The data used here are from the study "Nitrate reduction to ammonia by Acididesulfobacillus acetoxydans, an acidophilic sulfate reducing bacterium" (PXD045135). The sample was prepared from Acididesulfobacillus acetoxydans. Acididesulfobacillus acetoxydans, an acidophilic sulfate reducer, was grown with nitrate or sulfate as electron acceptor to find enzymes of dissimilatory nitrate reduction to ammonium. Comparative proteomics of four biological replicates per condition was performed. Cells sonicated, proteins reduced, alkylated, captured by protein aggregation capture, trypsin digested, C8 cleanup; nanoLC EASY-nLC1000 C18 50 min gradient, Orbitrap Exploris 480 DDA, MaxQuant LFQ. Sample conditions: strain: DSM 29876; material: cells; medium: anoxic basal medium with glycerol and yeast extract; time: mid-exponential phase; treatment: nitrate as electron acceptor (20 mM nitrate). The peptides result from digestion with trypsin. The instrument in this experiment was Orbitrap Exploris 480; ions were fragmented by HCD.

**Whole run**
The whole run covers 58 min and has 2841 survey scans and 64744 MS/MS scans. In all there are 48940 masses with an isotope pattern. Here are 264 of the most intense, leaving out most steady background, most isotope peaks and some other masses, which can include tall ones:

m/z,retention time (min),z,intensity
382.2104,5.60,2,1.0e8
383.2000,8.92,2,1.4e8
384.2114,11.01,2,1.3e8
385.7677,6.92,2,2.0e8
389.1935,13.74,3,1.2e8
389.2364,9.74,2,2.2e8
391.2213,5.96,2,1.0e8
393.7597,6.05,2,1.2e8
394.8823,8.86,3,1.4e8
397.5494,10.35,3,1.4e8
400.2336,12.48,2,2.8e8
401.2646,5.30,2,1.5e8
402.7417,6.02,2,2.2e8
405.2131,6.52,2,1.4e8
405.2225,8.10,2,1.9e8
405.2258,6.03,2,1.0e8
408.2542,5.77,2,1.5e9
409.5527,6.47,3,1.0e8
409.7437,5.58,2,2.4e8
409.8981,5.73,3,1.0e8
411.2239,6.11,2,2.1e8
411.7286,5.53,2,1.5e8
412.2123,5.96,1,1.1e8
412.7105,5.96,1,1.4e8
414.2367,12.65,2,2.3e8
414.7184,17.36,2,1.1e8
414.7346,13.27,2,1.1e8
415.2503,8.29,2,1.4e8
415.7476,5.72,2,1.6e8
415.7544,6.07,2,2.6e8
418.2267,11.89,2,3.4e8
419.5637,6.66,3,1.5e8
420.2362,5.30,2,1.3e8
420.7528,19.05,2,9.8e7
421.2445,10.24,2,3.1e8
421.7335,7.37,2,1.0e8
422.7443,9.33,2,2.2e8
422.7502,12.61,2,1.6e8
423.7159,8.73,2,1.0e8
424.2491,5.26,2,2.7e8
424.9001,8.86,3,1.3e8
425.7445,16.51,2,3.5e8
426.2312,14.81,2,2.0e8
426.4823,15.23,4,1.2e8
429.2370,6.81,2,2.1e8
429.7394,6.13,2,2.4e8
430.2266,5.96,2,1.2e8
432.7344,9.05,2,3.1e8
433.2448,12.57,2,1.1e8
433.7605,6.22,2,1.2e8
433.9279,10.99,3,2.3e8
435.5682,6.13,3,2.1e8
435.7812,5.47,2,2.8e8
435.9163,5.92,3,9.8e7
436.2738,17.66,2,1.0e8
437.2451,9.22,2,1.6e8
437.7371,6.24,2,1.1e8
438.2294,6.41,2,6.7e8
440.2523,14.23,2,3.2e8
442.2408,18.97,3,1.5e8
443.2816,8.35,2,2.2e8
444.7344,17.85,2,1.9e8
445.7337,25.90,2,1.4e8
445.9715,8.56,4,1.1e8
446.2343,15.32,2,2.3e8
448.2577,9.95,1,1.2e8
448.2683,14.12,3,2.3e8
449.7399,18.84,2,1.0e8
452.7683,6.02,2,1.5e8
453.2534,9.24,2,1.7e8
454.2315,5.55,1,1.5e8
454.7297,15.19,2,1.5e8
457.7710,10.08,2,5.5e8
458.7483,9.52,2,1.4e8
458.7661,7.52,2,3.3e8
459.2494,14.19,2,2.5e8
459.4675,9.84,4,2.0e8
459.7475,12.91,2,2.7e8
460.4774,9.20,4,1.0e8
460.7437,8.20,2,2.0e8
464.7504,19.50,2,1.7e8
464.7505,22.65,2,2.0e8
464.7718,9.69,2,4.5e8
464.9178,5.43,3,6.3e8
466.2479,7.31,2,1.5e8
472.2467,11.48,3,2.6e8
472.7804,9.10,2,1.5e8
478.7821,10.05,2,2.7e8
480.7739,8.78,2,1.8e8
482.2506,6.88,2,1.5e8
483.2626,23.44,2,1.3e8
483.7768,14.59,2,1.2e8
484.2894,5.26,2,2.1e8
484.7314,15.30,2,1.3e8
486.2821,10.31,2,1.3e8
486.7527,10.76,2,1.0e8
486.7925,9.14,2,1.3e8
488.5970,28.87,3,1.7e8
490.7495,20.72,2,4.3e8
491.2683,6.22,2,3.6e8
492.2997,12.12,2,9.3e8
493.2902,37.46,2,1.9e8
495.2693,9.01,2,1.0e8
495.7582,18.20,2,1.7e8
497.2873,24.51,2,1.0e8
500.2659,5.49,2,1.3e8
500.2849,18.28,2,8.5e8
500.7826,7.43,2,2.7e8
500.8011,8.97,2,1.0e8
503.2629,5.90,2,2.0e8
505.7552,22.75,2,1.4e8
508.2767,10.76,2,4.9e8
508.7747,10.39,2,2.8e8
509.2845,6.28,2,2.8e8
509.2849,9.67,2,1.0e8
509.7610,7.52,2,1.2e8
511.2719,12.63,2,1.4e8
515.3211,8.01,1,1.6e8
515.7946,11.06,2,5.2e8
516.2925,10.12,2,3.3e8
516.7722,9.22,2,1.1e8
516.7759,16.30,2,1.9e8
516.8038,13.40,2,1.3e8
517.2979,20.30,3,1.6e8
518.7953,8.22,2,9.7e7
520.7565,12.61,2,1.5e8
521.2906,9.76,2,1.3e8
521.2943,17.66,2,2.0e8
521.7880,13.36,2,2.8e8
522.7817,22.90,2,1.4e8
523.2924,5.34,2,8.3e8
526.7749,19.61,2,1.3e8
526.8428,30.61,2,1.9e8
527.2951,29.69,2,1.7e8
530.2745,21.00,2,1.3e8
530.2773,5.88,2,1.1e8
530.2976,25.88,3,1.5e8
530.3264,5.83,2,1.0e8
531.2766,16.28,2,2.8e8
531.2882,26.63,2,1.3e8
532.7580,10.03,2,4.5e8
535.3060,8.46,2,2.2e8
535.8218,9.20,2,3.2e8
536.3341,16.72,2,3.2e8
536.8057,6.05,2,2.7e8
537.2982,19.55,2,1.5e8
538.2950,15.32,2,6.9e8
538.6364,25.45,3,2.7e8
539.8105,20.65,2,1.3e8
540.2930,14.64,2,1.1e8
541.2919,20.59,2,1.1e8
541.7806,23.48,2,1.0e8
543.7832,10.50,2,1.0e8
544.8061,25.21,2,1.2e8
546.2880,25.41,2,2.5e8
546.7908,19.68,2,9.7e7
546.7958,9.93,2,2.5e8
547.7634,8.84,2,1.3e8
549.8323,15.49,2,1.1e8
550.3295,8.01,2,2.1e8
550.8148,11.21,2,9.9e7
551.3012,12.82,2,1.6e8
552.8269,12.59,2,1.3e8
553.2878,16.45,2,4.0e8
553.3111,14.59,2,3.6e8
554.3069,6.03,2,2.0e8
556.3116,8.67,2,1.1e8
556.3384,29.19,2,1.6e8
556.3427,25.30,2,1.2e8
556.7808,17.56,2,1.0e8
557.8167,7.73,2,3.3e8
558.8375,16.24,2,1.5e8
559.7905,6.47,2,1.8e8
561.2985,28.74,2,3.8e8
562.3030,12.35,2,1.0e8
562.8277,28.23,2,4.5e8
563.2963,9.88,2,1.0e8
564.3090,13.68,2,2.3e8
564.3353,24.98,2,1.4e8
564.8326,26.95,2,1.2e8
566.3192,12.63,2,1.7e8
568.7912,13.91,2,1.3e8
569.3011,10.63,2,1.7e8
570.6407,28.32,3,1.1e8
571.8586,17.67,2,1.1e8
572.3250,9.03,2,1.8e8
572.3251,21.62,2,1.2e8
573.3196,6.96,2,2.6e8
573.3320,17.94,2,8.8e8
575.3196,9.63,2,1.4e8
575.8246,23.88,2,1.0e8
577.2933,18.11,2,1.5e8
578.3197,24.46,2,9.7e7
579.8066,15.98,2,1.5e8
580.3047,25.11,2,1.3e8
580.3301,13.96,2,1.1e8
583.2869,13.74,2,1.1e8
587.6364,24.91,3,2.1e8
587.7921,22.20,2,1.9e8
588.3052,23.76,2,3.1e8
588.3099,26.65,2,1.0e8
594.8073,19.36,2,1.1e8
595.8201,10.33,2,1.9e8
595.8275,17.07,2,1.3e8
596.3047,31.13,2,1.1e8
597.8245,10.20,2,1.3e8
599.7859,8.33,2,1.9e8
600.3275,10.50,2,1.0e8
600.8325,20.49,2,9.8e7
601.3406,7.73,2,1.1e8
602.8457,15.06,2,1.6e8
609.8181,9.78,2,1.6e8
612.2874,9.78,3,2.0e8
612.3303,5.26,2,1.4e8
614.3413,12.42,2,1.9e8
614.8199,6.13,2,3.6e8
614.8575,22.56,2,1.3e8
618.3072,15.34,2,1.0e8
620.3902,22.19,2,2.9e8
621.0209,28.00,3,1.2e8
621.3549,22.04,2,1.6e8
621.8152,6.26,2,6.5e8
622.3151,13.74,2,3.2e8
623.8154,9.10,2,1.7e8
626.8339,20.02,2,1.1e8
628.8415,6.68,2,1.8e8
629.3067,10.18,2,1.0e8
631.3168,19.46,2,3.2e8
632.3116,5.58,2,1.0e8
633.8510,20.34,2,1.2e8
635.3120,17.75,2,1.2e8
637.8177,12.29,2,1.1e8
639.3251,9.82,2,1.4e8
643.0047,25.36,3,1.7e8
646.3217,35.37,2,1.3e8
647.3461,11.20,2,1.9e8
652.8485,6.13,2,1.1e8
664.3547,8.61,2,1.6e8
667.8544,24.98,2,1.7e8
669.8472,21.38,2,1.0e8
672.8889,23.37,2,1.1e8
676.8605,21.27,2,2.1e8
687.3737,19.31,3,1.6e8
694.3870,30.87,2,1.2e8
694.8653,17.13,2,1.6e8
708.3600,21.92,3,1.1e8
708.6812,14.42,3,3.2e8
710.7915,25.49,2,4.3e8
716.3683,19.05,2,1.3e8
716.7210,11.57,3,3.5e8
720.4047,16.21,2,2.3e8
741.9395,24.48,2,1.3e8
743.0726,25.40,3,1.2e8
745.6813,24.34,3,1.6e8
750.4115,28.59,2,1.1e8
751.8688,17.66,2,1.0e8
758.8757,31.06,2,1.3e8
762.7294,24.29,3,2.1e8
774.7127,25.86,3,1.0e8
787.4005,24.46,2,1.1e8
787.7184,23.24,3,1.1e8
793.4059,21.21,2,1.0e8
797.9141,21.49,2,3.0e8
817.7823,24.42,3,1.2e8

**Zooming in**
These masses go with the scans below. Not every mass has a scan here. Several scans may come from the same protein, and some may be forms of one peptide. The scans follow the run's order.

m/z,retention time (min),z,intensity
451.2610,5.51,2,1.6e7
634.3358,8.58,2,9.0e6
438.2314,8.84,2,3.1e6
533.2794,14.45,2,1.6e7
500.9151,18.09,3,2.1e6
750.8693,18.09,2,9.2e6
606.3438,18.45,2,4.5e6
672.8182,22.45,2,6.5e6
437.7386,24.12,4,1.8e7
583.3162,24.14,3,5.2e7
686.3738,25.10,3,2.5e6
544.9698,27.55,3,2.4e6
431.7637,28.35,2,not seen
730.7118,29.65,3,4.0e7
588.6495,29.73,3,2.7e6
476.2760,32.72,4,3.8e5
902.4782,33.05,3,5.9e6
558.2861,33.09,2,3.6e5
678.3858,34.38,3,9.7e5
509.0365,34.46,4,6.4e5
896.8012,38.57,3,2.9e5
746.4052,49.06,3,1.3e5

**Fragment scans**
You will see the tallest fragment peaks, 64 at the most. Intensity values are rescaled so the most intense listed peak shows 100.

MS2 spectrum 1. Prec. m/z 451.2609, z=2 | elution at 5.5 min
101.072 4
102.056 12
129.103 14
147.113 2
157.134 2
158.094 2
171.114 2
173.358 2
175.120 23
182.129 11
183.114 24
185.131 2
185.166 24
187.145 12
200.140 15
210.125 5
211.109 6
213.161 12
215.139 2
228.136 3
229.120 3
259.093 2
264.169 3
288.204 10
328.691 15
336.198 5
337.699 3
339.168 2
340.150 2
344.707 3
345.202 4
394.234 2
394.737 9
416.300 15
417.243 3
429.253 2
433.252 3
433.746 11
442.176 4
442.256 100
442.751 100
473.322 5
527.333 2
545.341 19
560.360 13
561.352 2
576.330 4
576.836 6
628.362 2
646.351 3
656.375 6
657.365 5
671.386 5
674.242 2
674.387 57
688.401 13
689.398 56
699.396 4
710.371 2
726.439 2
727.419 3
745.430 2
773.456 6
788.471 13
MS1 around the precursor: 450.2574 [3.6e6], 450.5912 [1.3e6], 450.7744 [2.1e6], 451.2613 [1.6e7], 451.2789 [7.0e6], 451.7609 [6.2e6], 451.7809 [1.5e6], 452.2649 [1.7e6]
Annotation:
101.072: a1
102.056: imm(E)
158.094: y1-NH3
175.120: y1
200.140: a2
210.125: b2-H2O
211.109: b2-NH3
228.136: b2
229.120: internal VE
259.093: internal EE
264.169: y4-H2O^2
288.204: y2
328.691: y5-H2O^2
337.699: y5^2
339.168: b3-H2O
340.150: b3-NH3
416.300: y3
442.256: precursor-H2O^2
442.751: precursor-NH3^2
527.333: y4-H2O
545.341: y4
656.375: y5-H2O
657.365: y5-NH3
674.387: y5
710.371: b6-NH3
773.456: y6
Match: QVEEKIR, very strong, 99%
Protein: MarR-type HTH domain protein (DEACI_0139, A0A8S0VVH8)

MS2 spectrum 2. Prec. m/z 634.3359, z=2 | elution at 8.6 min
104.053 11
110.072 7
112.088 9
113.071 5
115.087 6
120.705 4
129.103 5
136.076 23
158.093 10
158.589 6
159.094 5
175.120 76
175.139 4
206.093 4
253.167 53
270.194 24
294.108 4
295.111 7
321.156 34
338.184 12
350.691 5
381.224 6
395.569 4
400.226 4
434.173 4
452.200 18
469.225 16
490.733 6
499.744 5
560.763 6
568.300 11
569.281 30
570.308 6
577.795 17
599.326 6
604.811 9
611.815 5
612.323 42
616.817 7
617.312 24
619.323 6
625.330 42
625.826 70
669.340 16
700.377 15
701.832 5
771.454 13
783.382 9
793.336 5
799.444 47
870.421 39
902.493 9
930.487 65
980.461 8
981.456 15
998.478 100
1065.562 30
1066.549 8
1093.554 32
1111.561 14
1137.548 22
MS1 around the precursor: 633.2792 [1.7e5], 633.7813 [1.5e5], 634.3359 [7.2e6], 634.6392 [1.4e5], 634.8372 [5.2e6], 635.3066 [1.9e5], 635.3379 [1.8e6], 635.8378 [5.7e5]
Annotation:
104.053: imm(M)
112.088: imm(R-NH3)
136.076: imm(Y)
158.093: y1-NH3
175.120: y1
253.167: b2-NH3
270.194: b2
295.111: internal MY
321.156: y2-NH3
338.184: y2
350.691: b6^2
381.224: b3-NH3
400.226: b7^2
452.200: y3-NH3
469.225: y3
490.733: y8-H2O^2
499.744: y8^2
568.300: y4
569.281: y9-NH3^2
577.795: y9^2
599.326: b5
625.330: precursor-H2O^2
625.826: precursor-NH3^2
669.340: y5
700.377: b6
771.454: a7
783.382: y6
799.444: b7
870.421: y7
902.493: a8
930.487: b8
980.461: y8-H2O
981.456: y8-NH3
998.478: y8
1065.562: a9
1093.554: b9
1137.548: y9-NH3
Match: IRQSNTVMYR, very strong, 99%
Protein: MarR-type HTH domain protein (DEACI_0139, A0A8S0VVH8)

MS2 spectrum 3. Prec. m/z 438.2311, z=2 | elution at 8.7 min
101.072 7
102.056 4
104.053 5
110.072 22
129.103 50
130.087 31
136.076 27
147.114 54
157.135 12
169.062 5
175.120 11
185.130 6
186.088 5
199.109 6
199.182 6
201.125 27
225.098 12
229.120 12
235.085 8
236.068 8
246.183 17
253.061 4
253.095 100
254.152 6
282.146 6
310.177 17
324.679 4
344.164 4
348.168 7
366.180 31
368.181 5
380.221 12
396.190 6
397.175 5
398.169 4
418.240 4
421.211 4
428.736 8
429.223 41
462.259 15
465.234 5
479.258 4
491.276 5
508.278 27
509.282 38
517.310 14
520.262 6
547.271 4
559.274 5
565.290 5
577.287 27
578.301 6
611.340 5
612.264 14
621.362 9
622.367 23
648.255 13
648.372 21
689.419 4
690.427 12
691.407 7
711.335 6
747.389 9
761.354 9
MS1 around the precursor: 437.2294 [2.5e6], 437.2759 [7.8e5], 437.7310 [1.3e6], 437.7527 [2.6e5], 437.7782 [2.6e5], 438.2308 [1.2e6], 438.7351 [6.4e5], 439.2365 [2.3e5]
Annotation:
101.072: a1
102.056: imm(E)
129.103: y1-H2O
130.087: y1-NH3
147.114: y1
169.062: b2-NH3
186.088: b2
246.183: y2
282.146: b3-NH3
396.190: b4-H2O
397.175: b4-NH3
429.223: precursor-H2O^2
462.259: y4
559.274: y5-H2O
577.287: y5
612.264: b6-H2O
711.335: b7-H2O
747.389: y7
Match: QGLDSEVK, very strong, 99%
Protein: NADH:ubiquinone reductase (H+-translocating) (DEACI_0615, A0A8S0WF70)

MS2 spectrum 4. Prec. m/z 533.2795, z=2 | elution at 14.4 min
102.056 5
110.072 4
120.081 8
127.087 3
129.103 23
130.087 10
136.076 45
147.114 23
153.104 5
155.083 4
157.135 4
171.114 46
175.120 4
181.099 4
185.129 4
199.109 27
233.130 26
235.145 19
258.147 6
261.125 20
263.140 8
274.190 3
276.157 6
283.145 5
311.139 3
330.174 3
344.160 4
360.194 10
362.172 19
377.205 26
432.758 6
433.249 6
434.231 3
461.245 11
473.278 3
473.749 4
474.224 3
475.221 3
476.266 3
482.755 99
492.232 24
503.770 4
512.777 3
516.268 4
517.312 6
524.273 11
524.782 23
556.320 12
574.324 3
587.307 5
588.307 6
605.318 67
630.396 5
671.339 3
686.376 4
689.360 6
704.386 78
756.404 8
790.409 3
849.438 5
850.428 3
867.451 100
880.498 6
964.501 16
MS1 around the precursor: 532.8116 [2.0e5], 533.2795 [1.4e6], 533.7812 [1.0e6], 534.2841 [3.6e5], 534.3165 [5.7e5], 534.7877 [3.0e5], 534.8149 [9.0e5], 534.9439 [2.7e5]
Annotation:
102.056: imm(E)
129.103: y1-H2O
130.087: y1-NH3
136.076: imm(Y)
147.114: y1
171.114: a2
181.099: b2-H2O
199.109: b2
233.130: internal PY-CO
235.145: internal YV-CO
258.147: y2-H2O
261.125: internal PY
263.140: internal YV
276.157: y2
344.160: b3-H2O
360.194: internal PYV
362.172: b3
377.205: y3
433.249: a4
434.231: y7^2
461.245: b4
473.278: internal PYVI
473.749: y8-H2O^2
474.224: y4-H2O
482.755: y8^2
492.232: y4
524.273: precursor-H2O^2
556.320: b5-H2O
574.324: b5
587.307: y5-H2O
588.307: internal PYVID
605.318: y5
671.339: b6-H2O
686.376: y6-H2O
689.360: b6
704.386: y6
790.409: b7
849.438: y7-H2O
850.428: y7-NH3
867.451: y7
964.501: y8
Match: TPYVIDTEK, very strong, 99%
Protein: NADH:ubiquinone reductase (H+-translocating) (DEACI_0615, A0A8S0WF70)

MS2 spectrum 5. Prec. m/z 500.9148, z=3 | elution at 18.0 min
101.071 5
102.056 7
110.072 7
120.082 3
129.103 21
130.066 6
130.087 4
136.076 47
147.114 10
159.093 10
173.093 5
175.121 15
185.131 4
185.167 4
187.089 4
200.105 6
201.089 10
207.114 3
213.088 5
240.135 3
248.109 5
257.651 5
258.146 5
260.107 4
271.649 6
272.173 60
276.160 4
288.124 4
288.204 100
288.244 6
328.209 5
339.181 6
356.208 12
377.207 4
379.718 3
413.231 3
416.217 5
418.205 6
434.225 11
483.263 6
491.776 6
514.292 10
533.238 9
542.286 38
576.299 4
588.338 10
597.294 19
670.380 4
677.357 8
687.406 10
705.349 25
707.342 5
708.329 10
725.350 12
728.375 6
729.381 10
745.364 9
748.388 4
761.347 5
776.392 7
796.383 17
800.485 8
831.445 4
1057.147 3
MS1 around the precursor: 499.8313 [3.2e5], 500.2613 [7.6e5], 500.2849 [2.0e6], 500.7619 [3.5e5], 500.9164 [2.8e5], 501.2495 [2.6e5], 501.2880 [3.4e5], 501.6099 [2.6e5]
Annotation:
101.071: imm(Q)
102.056: imm(E)
129.103: y1-H2O
130.066: y2-NH3^2
130.087: y1-NH3
136.076: imm(Y)
147.114: y1
159.093: imm(W)
200.105: internal GAA
258.146: y2-H2O
271.649: b5^2
276.160: y2
288.124: internal GTE
339.181: b4-NH3
356.208: b4
377.207: y3
416.217: y4-H2O
434.225: y4
514.292: a5
542.286: b5
597.294: y5
677.357: a6
705.349: b6
707.342: y6-H2O
708.329: y6-NH3
725.350: y6
776.392: b7
796.383: y7
Match: RGAAWYAQYGTEK, very strong, 99%
Protein: NADH:ubiquinone reductase (H+-translocating) (DEACI_0615, A0A8S0WF70)

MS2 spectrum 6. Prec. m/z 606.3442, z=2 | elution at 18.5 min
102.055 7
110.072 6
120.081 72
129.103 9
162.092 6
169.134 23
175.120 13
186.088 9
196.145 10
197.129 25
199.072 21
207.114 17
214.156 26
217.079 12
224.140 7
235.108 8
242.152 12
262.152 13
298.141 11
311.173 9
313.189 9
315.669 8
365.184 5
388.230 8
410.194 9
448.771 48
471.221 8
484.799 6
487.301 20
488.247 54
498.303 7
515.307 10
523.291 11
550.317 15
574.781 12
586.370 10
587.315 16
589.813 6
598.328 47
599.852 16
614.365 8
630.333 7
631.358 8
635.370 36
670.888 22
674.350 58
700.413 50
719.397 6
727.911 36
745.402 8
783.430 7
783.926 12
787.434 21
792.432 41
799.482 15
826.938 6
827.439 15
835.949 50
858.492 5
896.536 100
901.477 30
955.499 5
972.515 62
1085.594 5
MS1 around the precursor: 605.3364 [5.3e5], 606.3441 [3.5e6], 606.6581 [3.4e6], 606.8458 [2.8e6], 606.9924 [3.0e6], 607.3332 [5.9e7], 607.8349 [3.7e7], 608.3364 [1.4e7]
Annotation:
102.055: a1
175.120: y1
199.072: b2-H2O
298.141: b3-H2O
311.173: internal PVN
388.230: y3
448.771: y8^2
487.301: y4
498.303: y9^2
586.370: y5
700.413: y6
799.482: y7
896.536: y8
Match: ESVPVNVVVNR, very strong, 99%
Protein: CobQ/CobB/MinD/ParA nucleotide binding domain protein (DEACI_0253, A0A8S0X160)
Probably mixed in: QLANLSVPESR, 2+, precursor 607.33. Ions: b2 242.152, y2 262.152, b3 313.189, y4 488.247, y5 587.315, y6 674.350, y7 787.434, y8 901.477, y9 972.515, y10 1085.594

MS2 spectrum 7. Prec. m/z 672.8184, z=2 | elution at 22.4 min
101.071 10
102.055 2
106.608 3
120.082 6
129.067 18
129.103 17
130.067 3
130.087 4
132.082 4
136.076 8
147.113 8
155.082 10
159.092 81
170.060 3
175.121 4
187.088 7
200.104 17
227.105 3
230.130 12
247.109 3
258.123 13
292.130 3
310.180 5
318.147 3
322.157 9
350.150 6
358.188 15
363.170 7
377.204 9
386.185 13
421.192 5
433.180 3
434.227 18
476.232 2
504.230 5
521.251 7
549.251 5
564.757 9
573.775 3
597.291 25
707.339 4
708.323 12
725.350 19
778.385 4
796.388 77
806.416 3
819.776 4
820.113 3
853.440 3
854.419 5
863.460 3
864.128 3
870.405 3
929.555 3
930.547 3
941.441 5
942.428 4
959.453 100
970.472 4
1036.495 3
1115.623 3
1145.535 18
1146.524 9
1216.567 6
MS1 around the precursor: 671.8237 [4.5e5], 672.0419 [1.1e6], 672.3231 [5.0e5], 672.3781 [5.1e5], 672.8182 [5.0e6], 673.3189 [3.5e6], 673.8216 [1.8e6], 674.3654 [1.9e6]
Compared with scan 5, this peptide measures about 156.10 Da lighter. Shared peaks include scan 5's y1, y3, y4, y5, y6 and y7. Moved by the same mass: that scan's b4 to 200.104 (b3 here), b5 to 386.185 (b4 here), b6 to 549.251 (b5 here).
Annotation:
101.071: a2
102.055: imm(E)
129.067: b2
129.103: y1-H2O
130.087: y1-NH3
136.076: imm(Y)
147.113: y1
159.092: imm(W)
200.104: b3
230.130: internal AW-CO
258.123: internal AW
292.130: internal QY
322.157: internal WY-CO
350.150: internal WY
358.188: a4
363.170: internal YAQ
377.204: y3
386.185: b4
421.192: internal AWY
434.227: y4
521.251: a5
549.251: b5
564.757: y9-NH3^2
597.291: y5
707.339: y6-H2O
708.323: y6-NH3
725.350: y6
778.385: y7-H2O
796.388: y7
941.441: y8-H2O
942.428: y8-NH3
959.453: y8
1145.535: y9
1216.567: y10
Match: GAAWYAQYGTEK, very strong, 99%
Protein: NADH:ubiquinone reductase (H+-translocating) (DEACI_0615, A0A8S0WF70)

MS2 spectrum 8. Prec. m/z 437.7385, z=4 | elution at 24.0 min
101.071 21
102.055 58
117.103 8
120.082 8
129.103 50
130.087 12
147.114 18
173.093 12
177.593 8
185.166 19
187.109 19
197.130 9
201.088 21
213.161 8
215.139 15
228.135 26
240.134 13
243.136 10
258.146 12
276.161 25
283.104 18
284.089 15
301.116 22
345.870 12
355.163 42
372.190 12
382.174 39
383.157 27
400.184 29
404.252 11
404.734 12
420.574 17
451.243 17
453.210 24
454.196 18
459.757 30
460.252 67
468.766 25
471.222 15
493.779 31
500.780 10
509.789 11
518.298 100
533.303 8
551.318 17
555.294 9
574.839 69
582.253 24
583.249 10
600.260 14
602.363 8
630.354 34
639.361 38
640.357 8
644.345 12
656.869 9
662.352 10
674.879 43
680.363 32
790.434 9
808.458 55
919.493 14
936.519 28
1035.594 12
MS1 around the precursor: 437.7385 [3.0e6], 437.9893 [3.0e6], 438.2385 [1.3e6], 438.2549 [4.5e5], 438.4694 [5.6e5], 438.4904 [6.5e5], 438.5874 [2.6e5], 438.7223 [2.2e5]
Annotation:
101.071: a1
102.055: imm(E)
120.082: imm(F)
129.103: y1-H2O
130.087: y1-NH3
147.114: y1
173.093: internal AE-CO
185.166: internal IV-CO
201.088: internal AE
213.161: internal IV
215.139: internal EI-CO
228.135: internal VQ
243.136: internal EI
258.146: y2-H2O
283.104: b3-H2O
284.089: b3-NH3
301.116: b3
345.870: y8^3
372.190: a4
382.174: b4-H2O
383.157: b4-NH3
400.184: b4
404.252: y3
404.734: y6^2
453.210: b5-H2O
454.196: b5-NH3
459.757: y7-H2O^2
460.252: y7-NH3^2
468.766: y7^2
471.222: b5
509.789: y8-NH3^2
518.298: y8^2
551.318: y4
574.839: y9^2
582.253: b6-H2O
600.260: b6
630.354: y10-H2O^2
639.361: y10^2
662.352: y5-H2O
674.879: y11^2
680.363: y5
808.458: y6
919.493: y7-NH3
936.519: y7
1035.594: y8
Match: QGDVAEIVQKEFKEK, very strong, 99%
Protein: NADH:ubiquinone reductase (H+-translocating) (DEACI_0615, A0A8S0WF70)

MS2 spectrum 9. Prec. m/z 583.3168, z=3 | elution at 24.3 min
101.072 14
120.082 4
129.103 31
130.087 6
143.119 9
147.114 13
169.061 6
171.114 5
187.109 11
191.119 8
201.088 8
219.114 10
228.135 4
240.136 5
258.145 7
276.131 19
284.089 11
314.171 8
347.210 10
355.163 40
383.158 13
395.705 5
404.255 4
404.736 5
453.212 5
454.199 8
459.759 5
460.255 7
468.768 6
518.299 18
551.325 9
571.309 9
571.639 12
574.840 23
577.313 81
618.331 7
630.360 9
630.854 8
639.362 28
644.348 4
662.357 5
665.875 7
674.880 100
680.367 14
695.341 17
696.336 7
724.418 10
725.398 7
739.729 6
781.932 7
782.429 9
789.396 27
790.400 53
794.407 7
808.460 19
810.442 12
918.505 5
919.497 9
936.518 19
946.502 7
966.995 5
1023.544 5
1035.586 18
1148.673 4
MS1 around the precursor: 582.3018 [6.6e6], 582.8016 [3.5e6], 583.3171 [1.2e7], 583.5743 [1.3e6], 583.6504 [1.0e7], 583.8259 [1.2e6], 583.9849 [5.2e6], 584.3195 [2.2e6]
The same neutral mass as scan 8, at another charge and at about the same time. Recurring here: scan 8's y6^2, y7, y7^2, y8, y8^2, y9^2, y10^2 and y11^2.
Annotation:
101.072: a1
120.082: imm(F)
129.103: y1-H2O
130.087: y1-NH3
143.119: internal VA-CO
147.114: y1
169.061: b2-NH3
171.114: internal VA
201.088: internal AE
228.135: internal VQ
258.145: y2-H2O
284.089: b3-NH3
314.171: internal AEI
383.158: b4-NH3
404.255: y3
404.736: y6^2
453.212: b5-H2O
454.199: b5-NH3
459.759: y7-H2O^2
460.255: y7-NH3^2
468.768: y7^2
518.299: y8^2
551.325: y4
574.840: y9^2
577.313: precursor-H2O^3
630.360: y10-H2O^2
630.854: y10-NH3^2
639.362: y10^2
662.357: y5-H2O
665.875: y11-H2O^2
674.880: y11^2
680.367: y5
695.341: b7-H2O
696.336: b7-NH3
724.418: y12^2
781.932: y13^2
782.429: y13^2 13C
794.407: b8-H2O
808.460: y6
810.442: y14^2
918.505: y7-H2O
919.497: y7-NH3
936.518: y7
1035.586: y8
1148.673: y9
Match: QGDVAEIVQKEFKEK, very strong, 99%
Protein: NADH:ubiquinone reductase (H+-translocating) (DEACI_0615, A0A8S0WF70)

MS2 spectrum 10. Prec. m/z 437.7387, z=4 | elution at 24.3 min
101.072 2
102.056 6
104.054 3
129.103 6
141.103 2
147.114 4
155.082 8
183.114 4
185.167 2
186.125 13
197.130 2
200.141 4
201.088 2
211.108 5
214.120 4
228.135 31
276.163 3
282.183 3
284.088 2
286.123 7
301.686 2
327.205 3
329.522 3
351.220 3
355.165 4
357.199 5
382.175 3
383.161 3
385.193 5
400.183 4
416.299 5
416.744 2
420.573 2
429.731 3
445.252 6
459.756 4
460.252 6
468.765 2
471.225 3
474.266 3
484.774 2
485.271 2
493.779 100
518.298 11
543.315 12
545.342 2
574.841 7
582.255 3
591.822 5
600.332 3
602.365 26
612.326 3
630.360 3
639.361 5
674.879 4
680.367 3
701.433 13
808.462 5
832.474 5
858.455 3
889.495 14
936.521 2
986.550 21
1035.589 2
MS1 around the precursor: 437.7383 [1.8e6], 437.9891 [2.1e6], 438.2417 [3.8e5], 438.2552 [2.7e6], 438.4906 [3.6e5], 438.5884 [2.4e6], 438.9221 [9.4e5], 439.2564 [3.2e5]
Same precursor as scan 8 and at about the same time. Shared peaks include scan 8's y6, y7, y7^2, y8, y8^2, y9^2, y10^2 and y11^2.
Annotation:
101.072: a1
102.056: imm(E)
129.103: y1-H2O
147.114: y1
276.163: y4^2
284.088: b3-NH3
382.175: b4-H2O
383.161: b4-NH3
400.183: b4
459.756: y7-H2O^2
460.252: y7-NH3^2
468.765: y7^2
471.225: b5
518.298: y8^2
574.841: y9^2
582.255: b6-H2O
630.360: y10-H2O^2
639.361: y10^2
674.879: y11^2
680.367: y5
808.462: y6
936.521: y7
1035.589: y8
Match: QGDVAEIVQKEFKEK, very strong, 99%
Protein: NADH:ubiquinone reductase (H+-translocating) (DEACI_0615, A0A8S0WF70)
Probably mixed in: INVPGMVGELRK, 3+, precursor 438.25. Ions: b2 228.135, b3 327.205, y3 416.299, y4 545.342, y5 602.365, y6 701.433, y7 832.474, y8 889.495, y9 986.550

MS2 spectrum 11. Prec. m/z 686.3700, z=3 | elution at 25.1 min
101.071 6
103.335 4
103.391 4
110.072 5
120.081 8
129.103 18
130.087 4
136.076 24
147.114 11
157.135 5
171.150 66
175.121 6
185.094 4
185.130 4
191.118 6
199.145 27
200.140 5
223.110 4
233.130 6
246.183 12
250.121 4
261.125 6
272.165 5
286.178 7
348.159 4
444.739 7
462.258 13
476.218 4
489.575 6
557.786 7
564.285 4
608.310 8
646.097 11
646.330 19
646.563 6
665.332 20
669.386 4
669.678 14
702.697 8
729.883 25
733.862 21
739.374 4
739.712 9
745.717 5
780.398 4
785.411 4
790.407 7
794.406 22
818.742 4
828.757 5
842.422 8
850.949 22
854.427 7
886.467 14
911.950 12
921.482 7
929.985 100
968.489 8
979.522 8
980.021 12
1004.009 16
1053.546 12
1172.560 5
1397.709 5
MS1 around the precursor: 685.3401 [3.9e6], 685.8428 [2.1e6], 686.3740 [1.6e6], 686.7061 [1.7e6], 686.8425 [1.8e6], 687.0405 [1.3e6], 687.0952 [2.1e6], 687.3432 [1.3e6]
Relative to scan 3, the neutral mass is about 1181.64 Da heavier. Recurring here: scan 3's y1, y2 and y4.
Annotation:
101.071: imm(Q)
129.103: y1-H2O
130.087: y1-NH3
147.114: y1
157.135: internal AL-CO
171.150: a2
185.130: internal AL
199.145: b2
246.183: y2
286.178: b3
462.258: y4
729.883: y13^2
785.411: b8
794.406: y14^2
850.949: y15^2
886.467: y16^2
929.985: y17^2
979.522: y18^2
980.021: y18^2 13C
Match: VVSALEGELQRQGLDSEVK, very strong, 99%
Protein: NADH:ubiquinone reductase (H+-translocating) (DEACI_0615, A0A8S0WF70)

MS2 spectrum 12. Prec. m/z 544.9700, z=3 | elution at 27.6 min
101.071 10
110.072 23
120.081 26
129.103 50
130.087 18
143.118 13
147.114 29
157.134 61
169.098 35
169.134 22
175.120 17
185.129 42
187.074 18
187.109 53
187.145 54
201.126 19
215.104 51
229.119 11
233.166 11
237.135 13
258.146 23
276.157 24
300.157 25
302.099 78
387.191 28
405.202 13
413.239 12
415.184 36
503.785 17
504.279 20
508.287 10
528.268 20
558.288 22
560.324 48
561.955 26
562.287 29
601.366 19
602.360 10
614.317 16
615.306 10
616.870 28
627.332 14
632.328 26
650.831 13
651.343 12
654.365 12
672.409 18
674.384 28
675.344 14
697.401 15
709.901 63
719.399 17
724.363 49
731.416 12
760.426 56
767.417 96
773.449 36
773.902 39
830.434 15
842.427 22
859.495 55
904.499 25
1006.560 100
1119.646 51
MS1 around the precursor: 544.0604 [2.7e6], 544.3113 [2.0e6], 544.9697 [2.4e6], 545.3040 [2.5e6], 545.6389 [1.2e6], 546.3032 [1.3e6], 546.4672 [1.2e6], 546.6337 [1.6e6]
Annotation:
101.071: imm(Q)
120.081: imm(F)
129.103: y1-H2O
130.087: y1-NH3
147.114: y1
187.074: internal DA
187.109: a2
201.126: internal DI-CO
215.104: b2
229.119: internal DI
258.146: a3
276.157: y2
300.157: internal ADI
302.099: internal DAD
387.191: y3-H2O
405.202: y3
413.239: internal ADIL
415.184: internal DADI
503.785: y8^2
560.324: y9^2
614.317: y5-H2O
615.306: y5-NH3
616.870: y10^2
627.332: b6
632.328: y5
674.384: y11^2
709.901: y12^2
760.426: y6
767.417: y13^2
859.495: y7
1006.560: y8
1119.646: y9
Match: VDADILFVKQVEEK, very strong, 99%
Protein: MarR-type HTH domain protein (DEACI_0139, A0A8S0VVH8)

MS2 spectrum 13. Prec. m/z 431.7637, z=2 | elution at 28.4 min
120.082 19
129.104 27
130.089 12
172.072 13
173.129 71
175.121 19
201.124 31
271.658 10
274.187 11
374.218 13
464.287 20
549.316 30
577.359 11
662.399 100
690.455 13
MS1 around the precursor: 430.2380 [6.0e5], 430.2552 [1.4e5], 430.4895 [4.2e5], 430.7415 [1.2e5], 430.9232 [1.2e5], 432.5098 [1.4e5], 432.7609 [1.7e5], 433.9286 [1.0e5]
Annotation:
120.082: imm(F)
173.129: a2
175.121: y1
201.124: b2
549.316: y4
662.399: y5
Match: TVLNFLR, strong, 85%
Protein: CobQ/CobB/MinD/ParA nucleotide binding domain protein (DEACI_0253, A0A8S0X160)

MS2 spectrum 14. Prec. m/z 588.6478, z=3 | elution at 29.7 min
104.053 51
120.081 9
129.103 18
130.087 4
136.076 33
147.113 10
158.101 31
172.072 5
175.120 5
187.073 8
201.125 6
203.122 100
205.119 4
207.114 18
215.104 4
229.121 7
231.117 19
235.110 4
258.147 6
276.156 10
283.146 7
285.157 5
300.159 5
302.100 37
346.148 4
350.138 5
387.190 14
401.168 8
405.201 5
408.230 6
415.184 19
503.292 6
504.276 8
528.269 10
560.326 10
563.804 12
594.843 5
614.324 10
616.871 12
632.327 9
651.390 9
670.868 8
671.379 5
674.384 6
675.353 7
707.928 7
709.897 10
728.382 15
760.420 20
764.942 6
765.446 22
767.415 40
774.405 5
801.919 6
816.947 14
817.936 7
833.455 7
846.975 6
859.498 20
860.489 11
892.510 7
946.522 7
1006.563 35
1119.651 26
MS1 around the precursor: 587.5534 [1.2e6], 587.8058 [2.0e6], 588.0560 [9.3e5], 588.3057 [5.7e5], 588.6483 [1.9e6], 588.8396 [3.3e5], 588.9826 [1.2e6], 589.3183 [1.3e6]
Compared with scan 12, this peptide measures about 131.03 Da heavier. Shared peaks include that scan's y7, y8, y9, y9^2, y10^2, y11^2, y12^2 and y13^2.
Annotation:
104.053: imm(M)
120.081: imm(F)
129.103: y1-H2O
130.087: y1-NH3
147.113: y1
187.073: internal DA
201.125: internal DI-CO
203.122: a2
215.104: internal VD
229.121: internal DI
231.117: b2
258.147: y2-H2O
276.156: y2
300.159: internal ADI
302.100: internal DAD
346.148: b3
387.190: y3-H2O
401.168: internal VDAD
405.201: y3
415.184: internal DADI
504.276: y4
560.326: y9^2
614.324: y5-H2O
616.871: y10^2
632.327: y5
671.379: b12-H2O^2
674.384: y11^2
709.897: y12^2
760.420: y6
767.415: y13^2
816.947: y14^2
859.498: y7
1006.563: y8
1119.651: y9
Match: MVDADILFVKQVEEK, very strong, 99%
Protein: MarR-type HTH domain protein (DEACI_0139, A0A8S0VVH8)

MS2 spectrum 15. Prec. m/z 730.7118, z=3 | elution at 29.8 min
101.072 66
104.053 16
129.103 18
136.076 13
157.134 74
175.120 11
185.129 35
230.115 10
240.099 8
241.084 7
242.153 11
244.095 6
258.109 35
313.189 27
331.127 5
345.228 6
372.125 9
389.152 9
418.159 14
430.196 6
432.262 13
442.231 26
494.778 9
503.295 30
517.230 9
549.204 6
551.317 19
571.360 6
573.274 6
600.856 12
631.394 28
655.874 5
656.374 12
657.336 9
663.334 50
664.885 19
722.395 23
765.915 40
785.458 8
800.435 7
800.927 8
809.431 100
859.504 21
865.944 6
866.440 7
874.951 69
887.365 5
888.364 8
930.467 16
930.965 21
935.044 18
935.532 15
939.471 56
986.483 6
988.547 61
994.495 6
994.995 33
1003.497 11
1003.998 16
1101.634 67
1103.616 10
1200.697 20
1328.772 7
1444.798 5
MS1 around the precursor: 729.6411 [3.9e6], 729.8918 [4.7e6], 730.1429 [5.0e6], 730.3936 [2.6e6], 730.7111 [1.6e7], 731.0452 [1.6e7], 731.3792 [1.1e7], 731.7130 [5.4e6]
Annotation:
101.072: imm(Q)
104.053: imm(M)
157.134: a2
175.120: y1
185.129: b2
230.115: internal QE-CO
240.099: internal QE-H2O
242.153: internal LQ
244.095: internal DQ
258.109: internal QE
313.189: b3
331.127: internal SDQ
345.228: y3
389.152: internal QEM
418.159: internal SSDQ
430.196: internal SDQV
432.262: y4
442.231: b4
494.778: y9^2
503.295: y5
551.317: y10^2
573.274: b5
600.856: y11^2
631.394: y6
655.874: y12-H2O^2
656.374: y12-NH3^2
664.885: y12^2
722.395: y13^2
765.915: y14^2
800.927: y15-NH3^2
809.431: y15^2
859.504: y8
865.944: y16-H2O^2
866.440: y16-NH3^2
874.951: y16^2
930.467: y17-H2O^2
930.965: y17-NH3^2
939.471: y17^2
988.547: y9
994.495: y18-H2O^2
994.995: y18-NH3^2
1003.497: y18^2
1003.998: y18^2 13C
1101.634: y10
1200.697: y11
1328.772: y12
Match: ALQEMSSDQVIEEVKASGLR, very strong, 99%
Protein: NADH:ubiquinone reductase (H+-translocating) (DEACI_0615, A0A8S0WF70)

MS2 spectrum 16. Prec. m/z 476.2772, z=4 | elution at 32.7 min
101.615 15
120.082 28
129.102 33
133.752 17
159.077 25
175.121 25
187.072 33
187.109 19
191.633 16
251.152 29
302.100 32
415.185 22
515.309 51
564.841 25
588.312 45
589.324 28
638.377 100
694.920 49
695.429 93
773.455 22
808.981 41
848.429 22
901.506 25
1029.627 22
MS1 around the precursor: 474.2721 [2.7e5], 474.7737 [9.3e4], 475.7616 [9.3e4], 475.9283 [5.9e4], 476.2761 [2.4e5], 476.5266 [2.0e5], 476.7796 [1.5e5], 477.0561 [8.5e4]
Compared with scan 12, the neutral mass is about 269.19 Da heavier. Shifted by that mass, divided by the ion's charge: scan 12's y5 to 901.506 (y7 here), y8^2 to 638.377 (y10^2 here), y9^2 to 694.920 (y11^2 here), y11^2 to 808.981 (y13^2 here).
Annotation:
120.082: imm(F)
159.077: internal DA-CO
175.121: y1
187.072: internal DA
187.109: a2
302.100: internal DAD
415.185: internal DADI
515.309: y8^2
564.841: y9^2
638.377: y10^2
694.920: y11^2
773.455: y6
808.981: y13^2
901.506: y7
Match: VDADILFVKQVEEKIR, very strong, 99%
Protein: MarR-type HTH domain protein (DEACI_0139, A0A8S0VVH8)

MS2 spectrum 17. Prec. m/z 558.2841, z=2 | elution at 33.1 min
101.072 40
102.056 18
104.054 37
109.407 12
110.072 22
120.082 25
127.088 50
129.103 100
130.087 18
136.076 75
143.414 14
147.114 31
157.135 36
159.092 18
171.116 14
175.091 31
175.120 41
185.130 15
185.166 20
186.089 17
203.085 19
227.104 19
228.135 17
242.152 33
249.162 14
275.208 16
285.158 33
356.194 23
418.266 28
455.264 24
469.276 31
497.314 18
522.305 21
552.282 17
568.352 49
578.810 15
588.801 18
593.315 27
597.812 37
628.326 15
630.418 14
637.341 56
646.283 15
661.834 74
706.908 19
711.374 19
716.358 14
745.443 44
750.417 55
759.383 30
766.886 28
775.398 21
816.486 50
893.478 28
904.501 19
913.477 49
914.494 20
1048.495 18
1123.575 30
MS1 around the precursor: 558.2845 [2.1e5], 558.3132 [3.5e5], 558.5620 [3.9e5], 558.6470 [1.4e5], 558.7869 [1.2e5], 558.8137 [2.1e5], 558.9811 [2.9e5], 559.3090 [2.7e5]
Annotation:
104.054: imm(M)
120.082: imm(F)
136.076: imm(Y)
175.091: a2
175.120: y1
203.085: b2
522.305: y4
637.341: y5
750.417: y6
913.477: y7
Match: AMYIDSFLR, very strong, 99%
Protein: Superfamilies 1 and 2 helicase C-terminal domain protein (DEACI_2615, A0A8S0XY09)
Probably mixed in: LAGGVAVIQVGAATETEMKEKK, 4+, precursor 558.31. Ions: y1 147.114, b2 185.130, b3 242.152, y2 275.208, b6 469.276, y7 893.478, y9 1123.575

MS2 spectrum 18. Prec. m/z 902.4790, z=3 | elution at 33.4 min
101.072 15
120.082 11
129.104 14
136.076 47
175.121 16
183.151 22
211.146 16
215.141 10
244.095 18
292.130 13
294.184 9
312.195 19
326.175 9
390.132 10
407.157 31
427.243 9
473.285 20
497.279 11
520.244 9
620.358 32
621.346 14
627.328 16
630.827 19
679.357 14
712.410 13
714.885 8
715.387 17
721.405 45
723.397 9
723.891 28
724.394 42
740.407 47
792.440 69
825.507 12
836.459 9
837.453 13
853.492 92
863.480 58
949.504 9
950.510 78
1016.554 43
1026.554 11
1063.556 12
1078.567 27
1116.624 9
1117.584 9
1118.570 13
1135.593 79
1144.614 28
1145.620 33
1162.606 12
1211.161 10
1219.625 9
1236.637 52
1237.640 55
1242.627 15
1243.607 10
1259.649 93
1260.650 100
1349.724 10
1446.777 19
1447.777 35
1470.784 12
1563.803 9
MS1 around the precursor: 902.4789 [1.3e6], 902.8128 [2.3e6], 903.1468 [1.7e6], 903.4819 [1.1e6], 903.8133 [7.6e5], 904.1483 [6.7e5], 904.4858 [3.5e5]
Annotation:
101.072: a1
120.082: imm(F)
136.076: imm(Y)
175.121: y1
183.151: internal PL-CO
211.146: internal PL
215.141: internal LT
244.095: internal EN
292.130: internal YQ
294.184: internal PLT-H2O
312.195: internal PLT
326.175: internal DPL
407.157: internal YQD
473.285: y4
520.244: internal LYQD
620.358: y5
627.328: b5
712.410: a6
714.885: y14-H2O^2
715.387: y14-NH3^2
721.405: y6
723.891: y14^2
724.394: y14^2 13C
740.407: b6
792.440: y7
836.459: b7-NH3
853.492: b7
863.480: y8
950.510: y9
1016.554: b8
1078.567: y10
1116.624: a9
1117.584: y11-H2O
1118.570: y11-NH3
1135.593: y11
1144.614: b9
1145.620: b9 13C
1219.625: y12-NH3
1236.637: y12
1237.640: y12 13C
1242.627: b10-NH3
1259.649: b10
1260.650: b10 13C
1349.724: y13
1446.777: y14
Match: QRVENLLYQDPLTGQSAATFANIR, very strong, 99%
Protein: NADH:ubiquinone reductase (H+-translocating) (DEACI_0615, A0A8S0WF70)

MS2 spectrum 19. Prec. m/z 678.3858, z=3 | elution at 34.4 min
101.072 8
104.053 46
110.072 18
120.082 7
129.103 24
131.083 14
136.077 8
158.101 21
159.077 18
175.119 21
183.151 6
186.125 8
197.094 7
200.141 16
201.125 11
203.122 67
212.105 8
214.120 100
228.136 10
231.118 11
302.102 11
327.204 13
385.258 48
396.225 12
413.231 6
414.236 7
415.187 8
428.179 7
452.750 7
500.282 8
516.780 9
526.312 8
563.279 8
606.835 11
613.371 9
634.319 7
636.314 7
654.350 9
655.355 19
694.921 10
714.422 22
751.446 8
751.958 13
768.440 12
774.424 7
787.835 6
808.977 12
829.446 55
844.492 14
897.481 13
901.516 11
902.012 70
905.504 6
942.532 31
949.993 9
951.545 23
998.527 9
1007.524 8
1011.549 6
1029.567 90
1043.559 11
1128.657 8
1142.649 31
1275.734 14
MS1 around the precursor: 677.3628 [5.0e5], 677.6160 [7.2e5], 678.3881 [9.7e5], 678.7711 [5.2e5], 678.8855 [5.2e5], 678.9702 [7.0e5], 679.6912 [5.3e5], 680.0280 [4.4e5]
Compared with scan 16, this peptide measures about 131.06 Da heavier. The peaks in common include scan 16's y1, y7, y11^2 and y13^2.
Annotation:
101.072: imm(Q)
104.053: imm(M)
120.082: imm(F)
175.119: y1
200.141: y3-NH3^2
203.122: a2
231.118: b2
302.102: internal DAD
415.187: internal DADI
694.921: y11^2
808.977: y13^2
844.492: y14^2
901.516: y7
902.012: y15^2
942.532: y16-H2O^2
951.545: y16^2
1275.734: y10
Match: MVDADILFVKQVEEKIR, strong, 90%
Protein: MarR-type HTH domain protein (DEACI_0139, A0A8S0VVH8)
Probably mixed in: SALPNSEILIHQPLIGGHGLSGQATEIEIHTR, 5+, precursor 678.57. Ions: b2 159.077, y3 413.231, y4 526.312, y5 655.355, y6 768.440, y7 897.481, y8 998.527

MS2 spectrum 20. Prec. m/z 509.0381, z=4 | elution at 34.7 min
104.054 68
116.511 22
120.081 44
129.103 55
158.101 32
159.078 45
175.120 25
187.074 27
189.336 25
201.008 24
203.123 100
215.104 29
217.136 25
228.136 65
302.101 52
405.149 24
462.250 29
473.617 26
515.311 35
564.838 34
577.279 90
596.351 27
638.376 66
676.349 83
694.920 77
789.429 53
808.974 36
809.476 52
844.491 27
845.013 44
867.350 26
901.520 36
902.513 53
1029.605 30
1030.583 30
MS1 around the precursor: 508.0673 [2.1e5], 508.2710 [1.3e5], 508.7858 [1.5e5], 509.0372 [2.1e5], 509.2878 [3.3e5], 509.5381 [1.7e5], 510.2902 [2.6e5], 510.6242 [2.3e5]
The same neutral mass as scan 19, in a different charge state and at about the same time. Shared peaks include scan 19's y1, y7, y11^2, y13^2 and y14^2.
Annotation:
104.054: imm(M)
120.081: imm(F)
175.120: y1
203.123: a2
302.101: internal DAD
515.311: y8^2
564.838: y9^2
638.376: y10^2
694.920: y11^2
808.974: y13^2
809.476: y13^2 13C
844.491: y14^2
901.520: y7
1029.605: y8
Match: MVDADILFVKQVEEKIR, very strong, 99%
Protein: MarR-type HTH domain protein (DEACI_0139, A0A8S0VVH8)

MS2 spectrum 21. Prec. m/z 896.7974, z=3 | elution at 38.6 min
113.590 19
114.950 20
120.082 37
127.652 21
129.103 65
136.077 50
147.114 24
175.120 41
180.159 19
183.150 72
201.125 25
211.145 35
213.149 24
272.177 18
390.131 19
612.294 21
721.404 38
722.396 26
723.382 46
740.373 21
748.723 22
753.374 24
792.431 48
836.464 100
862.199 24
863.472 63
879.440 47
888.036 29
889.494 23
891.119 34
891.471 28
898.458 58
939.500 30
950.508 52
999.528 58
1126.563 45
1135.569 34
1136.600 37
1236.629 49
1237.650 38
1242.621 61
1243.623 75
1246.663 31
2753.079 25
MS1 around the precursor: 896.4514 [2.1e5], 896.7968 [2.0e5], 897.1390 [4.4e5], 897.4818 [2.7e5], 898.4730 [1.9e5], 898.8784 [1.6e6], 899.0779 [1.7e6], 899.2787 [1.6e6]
Relative to scan 18, the neutral mass is about 17.04 Da lighter. Shared peaks include that scan's y1, y6, y7, y8, y9, y11 and y12. Moved by the same mass: that scan's b7 to 836.464, b8 to 999.528, b10 to 1242.621.
Annotation:
120.082: imm(F)
136.077: imm(Y)
175.120: y1
183.150: internal PL-CO
211.145: internal PL
721.404: y6
723.382: b6
792.431: y7
836.464: b7
863.472: y8
891.119: precursor-NH3^3
950.508: y9
999.528: b8
1135.569: y11
1236.629: y12
1242.621: b10
1243.623: b10 13C
Match: (pyro)-QRVENLLYQDPLTGQSAATFANIR, strong, 90%
Protein: NADH:ubiquinone reductase (H+-translocating) (DEACI_0615, A0A8S0WF70)

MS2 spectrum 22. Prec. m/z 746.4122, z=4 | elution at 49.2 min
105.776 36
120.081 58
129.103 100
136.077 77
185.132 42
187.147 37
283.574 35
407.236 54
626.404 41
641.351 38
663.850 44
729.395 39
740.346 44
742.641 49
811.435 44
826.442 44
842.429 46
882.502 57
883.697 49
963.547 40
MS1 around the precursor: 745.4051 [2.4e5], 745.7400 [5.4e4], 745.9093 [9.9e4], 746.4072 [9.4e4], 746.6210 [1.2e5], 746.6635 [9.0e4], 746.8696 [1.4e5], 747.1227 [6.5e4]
Annotation: none made
Match: no confident match

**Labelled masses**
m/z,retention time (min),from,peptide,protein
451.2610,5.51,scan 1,QVEEKIR,MarR-type HTH domain protein (A0A8S0VVH8)
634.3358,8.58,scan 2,IRQSNTVMYR,MarR-type HTH domain protein (A0A8S0VVH8)
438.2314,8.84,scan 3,QGLDSEVK,NADH:ubiquinone reductase (H+-translocating) (A0A8S0WF70)
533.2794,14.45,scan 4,TPYVIDTEK,NADH:ubiquinone reductase (H+-translocating) (A0A8S0WF70)
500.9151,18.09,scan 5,RGAAWYAQYGTEK,NADH:ubiquinone reductase (H+-translocating) (A0A8S0WF70)
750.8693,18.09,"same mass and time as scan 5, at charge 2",RGAAWYAQYGTEK,NADH:ubiquinone reductase (H+-translocating) (A0A8S0WF70)
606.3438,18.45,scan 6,ESVPVNVVVNR,CobQ/CobB/MinD/ParA nucleotide binding domain protein (A0A8S0X160)
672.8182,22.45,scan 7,GAAWYAQYGTEK,NADH:ubiquinone reductase (H+-translocating) (A0A8S0WF70)
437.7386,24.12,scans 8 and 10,QGDVAEIVQKEFKEK,NADH:ubiquinone reductase (H+-translocating) (A0A8S0WF70)
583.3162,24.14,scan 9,QGDVAEIVQKEFKEK,NADH:ubiquinone reductase (H+-translocating) (A0A8S0WF70)
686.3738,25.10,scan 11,VVSALEGELQRQGLDSEVK,NADH:ubiquinone reductase (H+-translocating) (A0A8S0WF70)
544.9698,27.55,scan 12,VDADILFVKQVEEK,MarR-type HTH domain protein (A0A8S0VVH8)
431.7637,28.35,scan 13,TVLNFLR,CobQ/CobB/MinD/ParA nucleotide binding domain protein (A0A8S0X160)
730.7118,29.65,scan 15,ALQEMSSDQVIEEVKASGLR,NADH:ubiquinone reductase (H+-translocating) (A0A8S0WF70)
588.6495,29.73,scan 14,MVDADILFVKQVEEK,MarR-type HTH domain protein (A0A8S0VVH8)
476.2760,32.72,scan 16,VDADILFVKQVEEKIR,MarR-type HTH domain protein (A0A8S0VVH8)
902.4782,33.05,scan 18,QRVENLLYQDPLTGQSAATFANIR,NADH:ubiquinone reductase (H+-translocating) (A0A8S0WF70)
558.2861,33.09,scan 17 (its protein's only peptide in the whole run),AMYIDSFLR,Superfamilies 1 and 2 helicase C-terminal domain protein (A0A8S0XY09) (rests on one peptide)
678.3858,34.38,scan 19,MVDADILFVKQVEEKIR,MarR-type HTH domain protein (A0A8S0VVH8)
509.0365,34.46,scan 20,MVDADILFVKQVEEKIR,MarR-type HTH domain protein (A0A8S0VVH8)
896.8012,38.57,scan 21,(pyro)-QRVENLLYQDPLTGQSAATFANIR,NADH:ubiquinone reductase (H+-translocating) (A0A8S0WF70)
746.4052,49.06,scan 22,unknown,-

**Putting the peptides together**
- Scans 1, 2, 12, 14, 16, 19 and 20: 6 peptides of MarR-type HTH domain protein (DEACI_0139, A0A8S0VVH8). These scans cover residues 1-25 of its 154 residues.
- Scans 3, 4, 5, 7, 8, 9, 10, 11, 15, 18 and 21: 8 peptides of NADH:ubiquinone reductase (H+-translocating) (DEACI_0615, A0A8S0WF70). These scans cover residues 81-99, 129-167, 203-222, 392-404 and 627-635 of its 654 residues.
- Scans 6 and 13: 2 peptides of CobQ/CobB/MinD/ParA nucleotide binding domain protein (DEACI_0253, A0A8S0X160). These scans cover residues 147-153 and 184-194 of its 287 residues.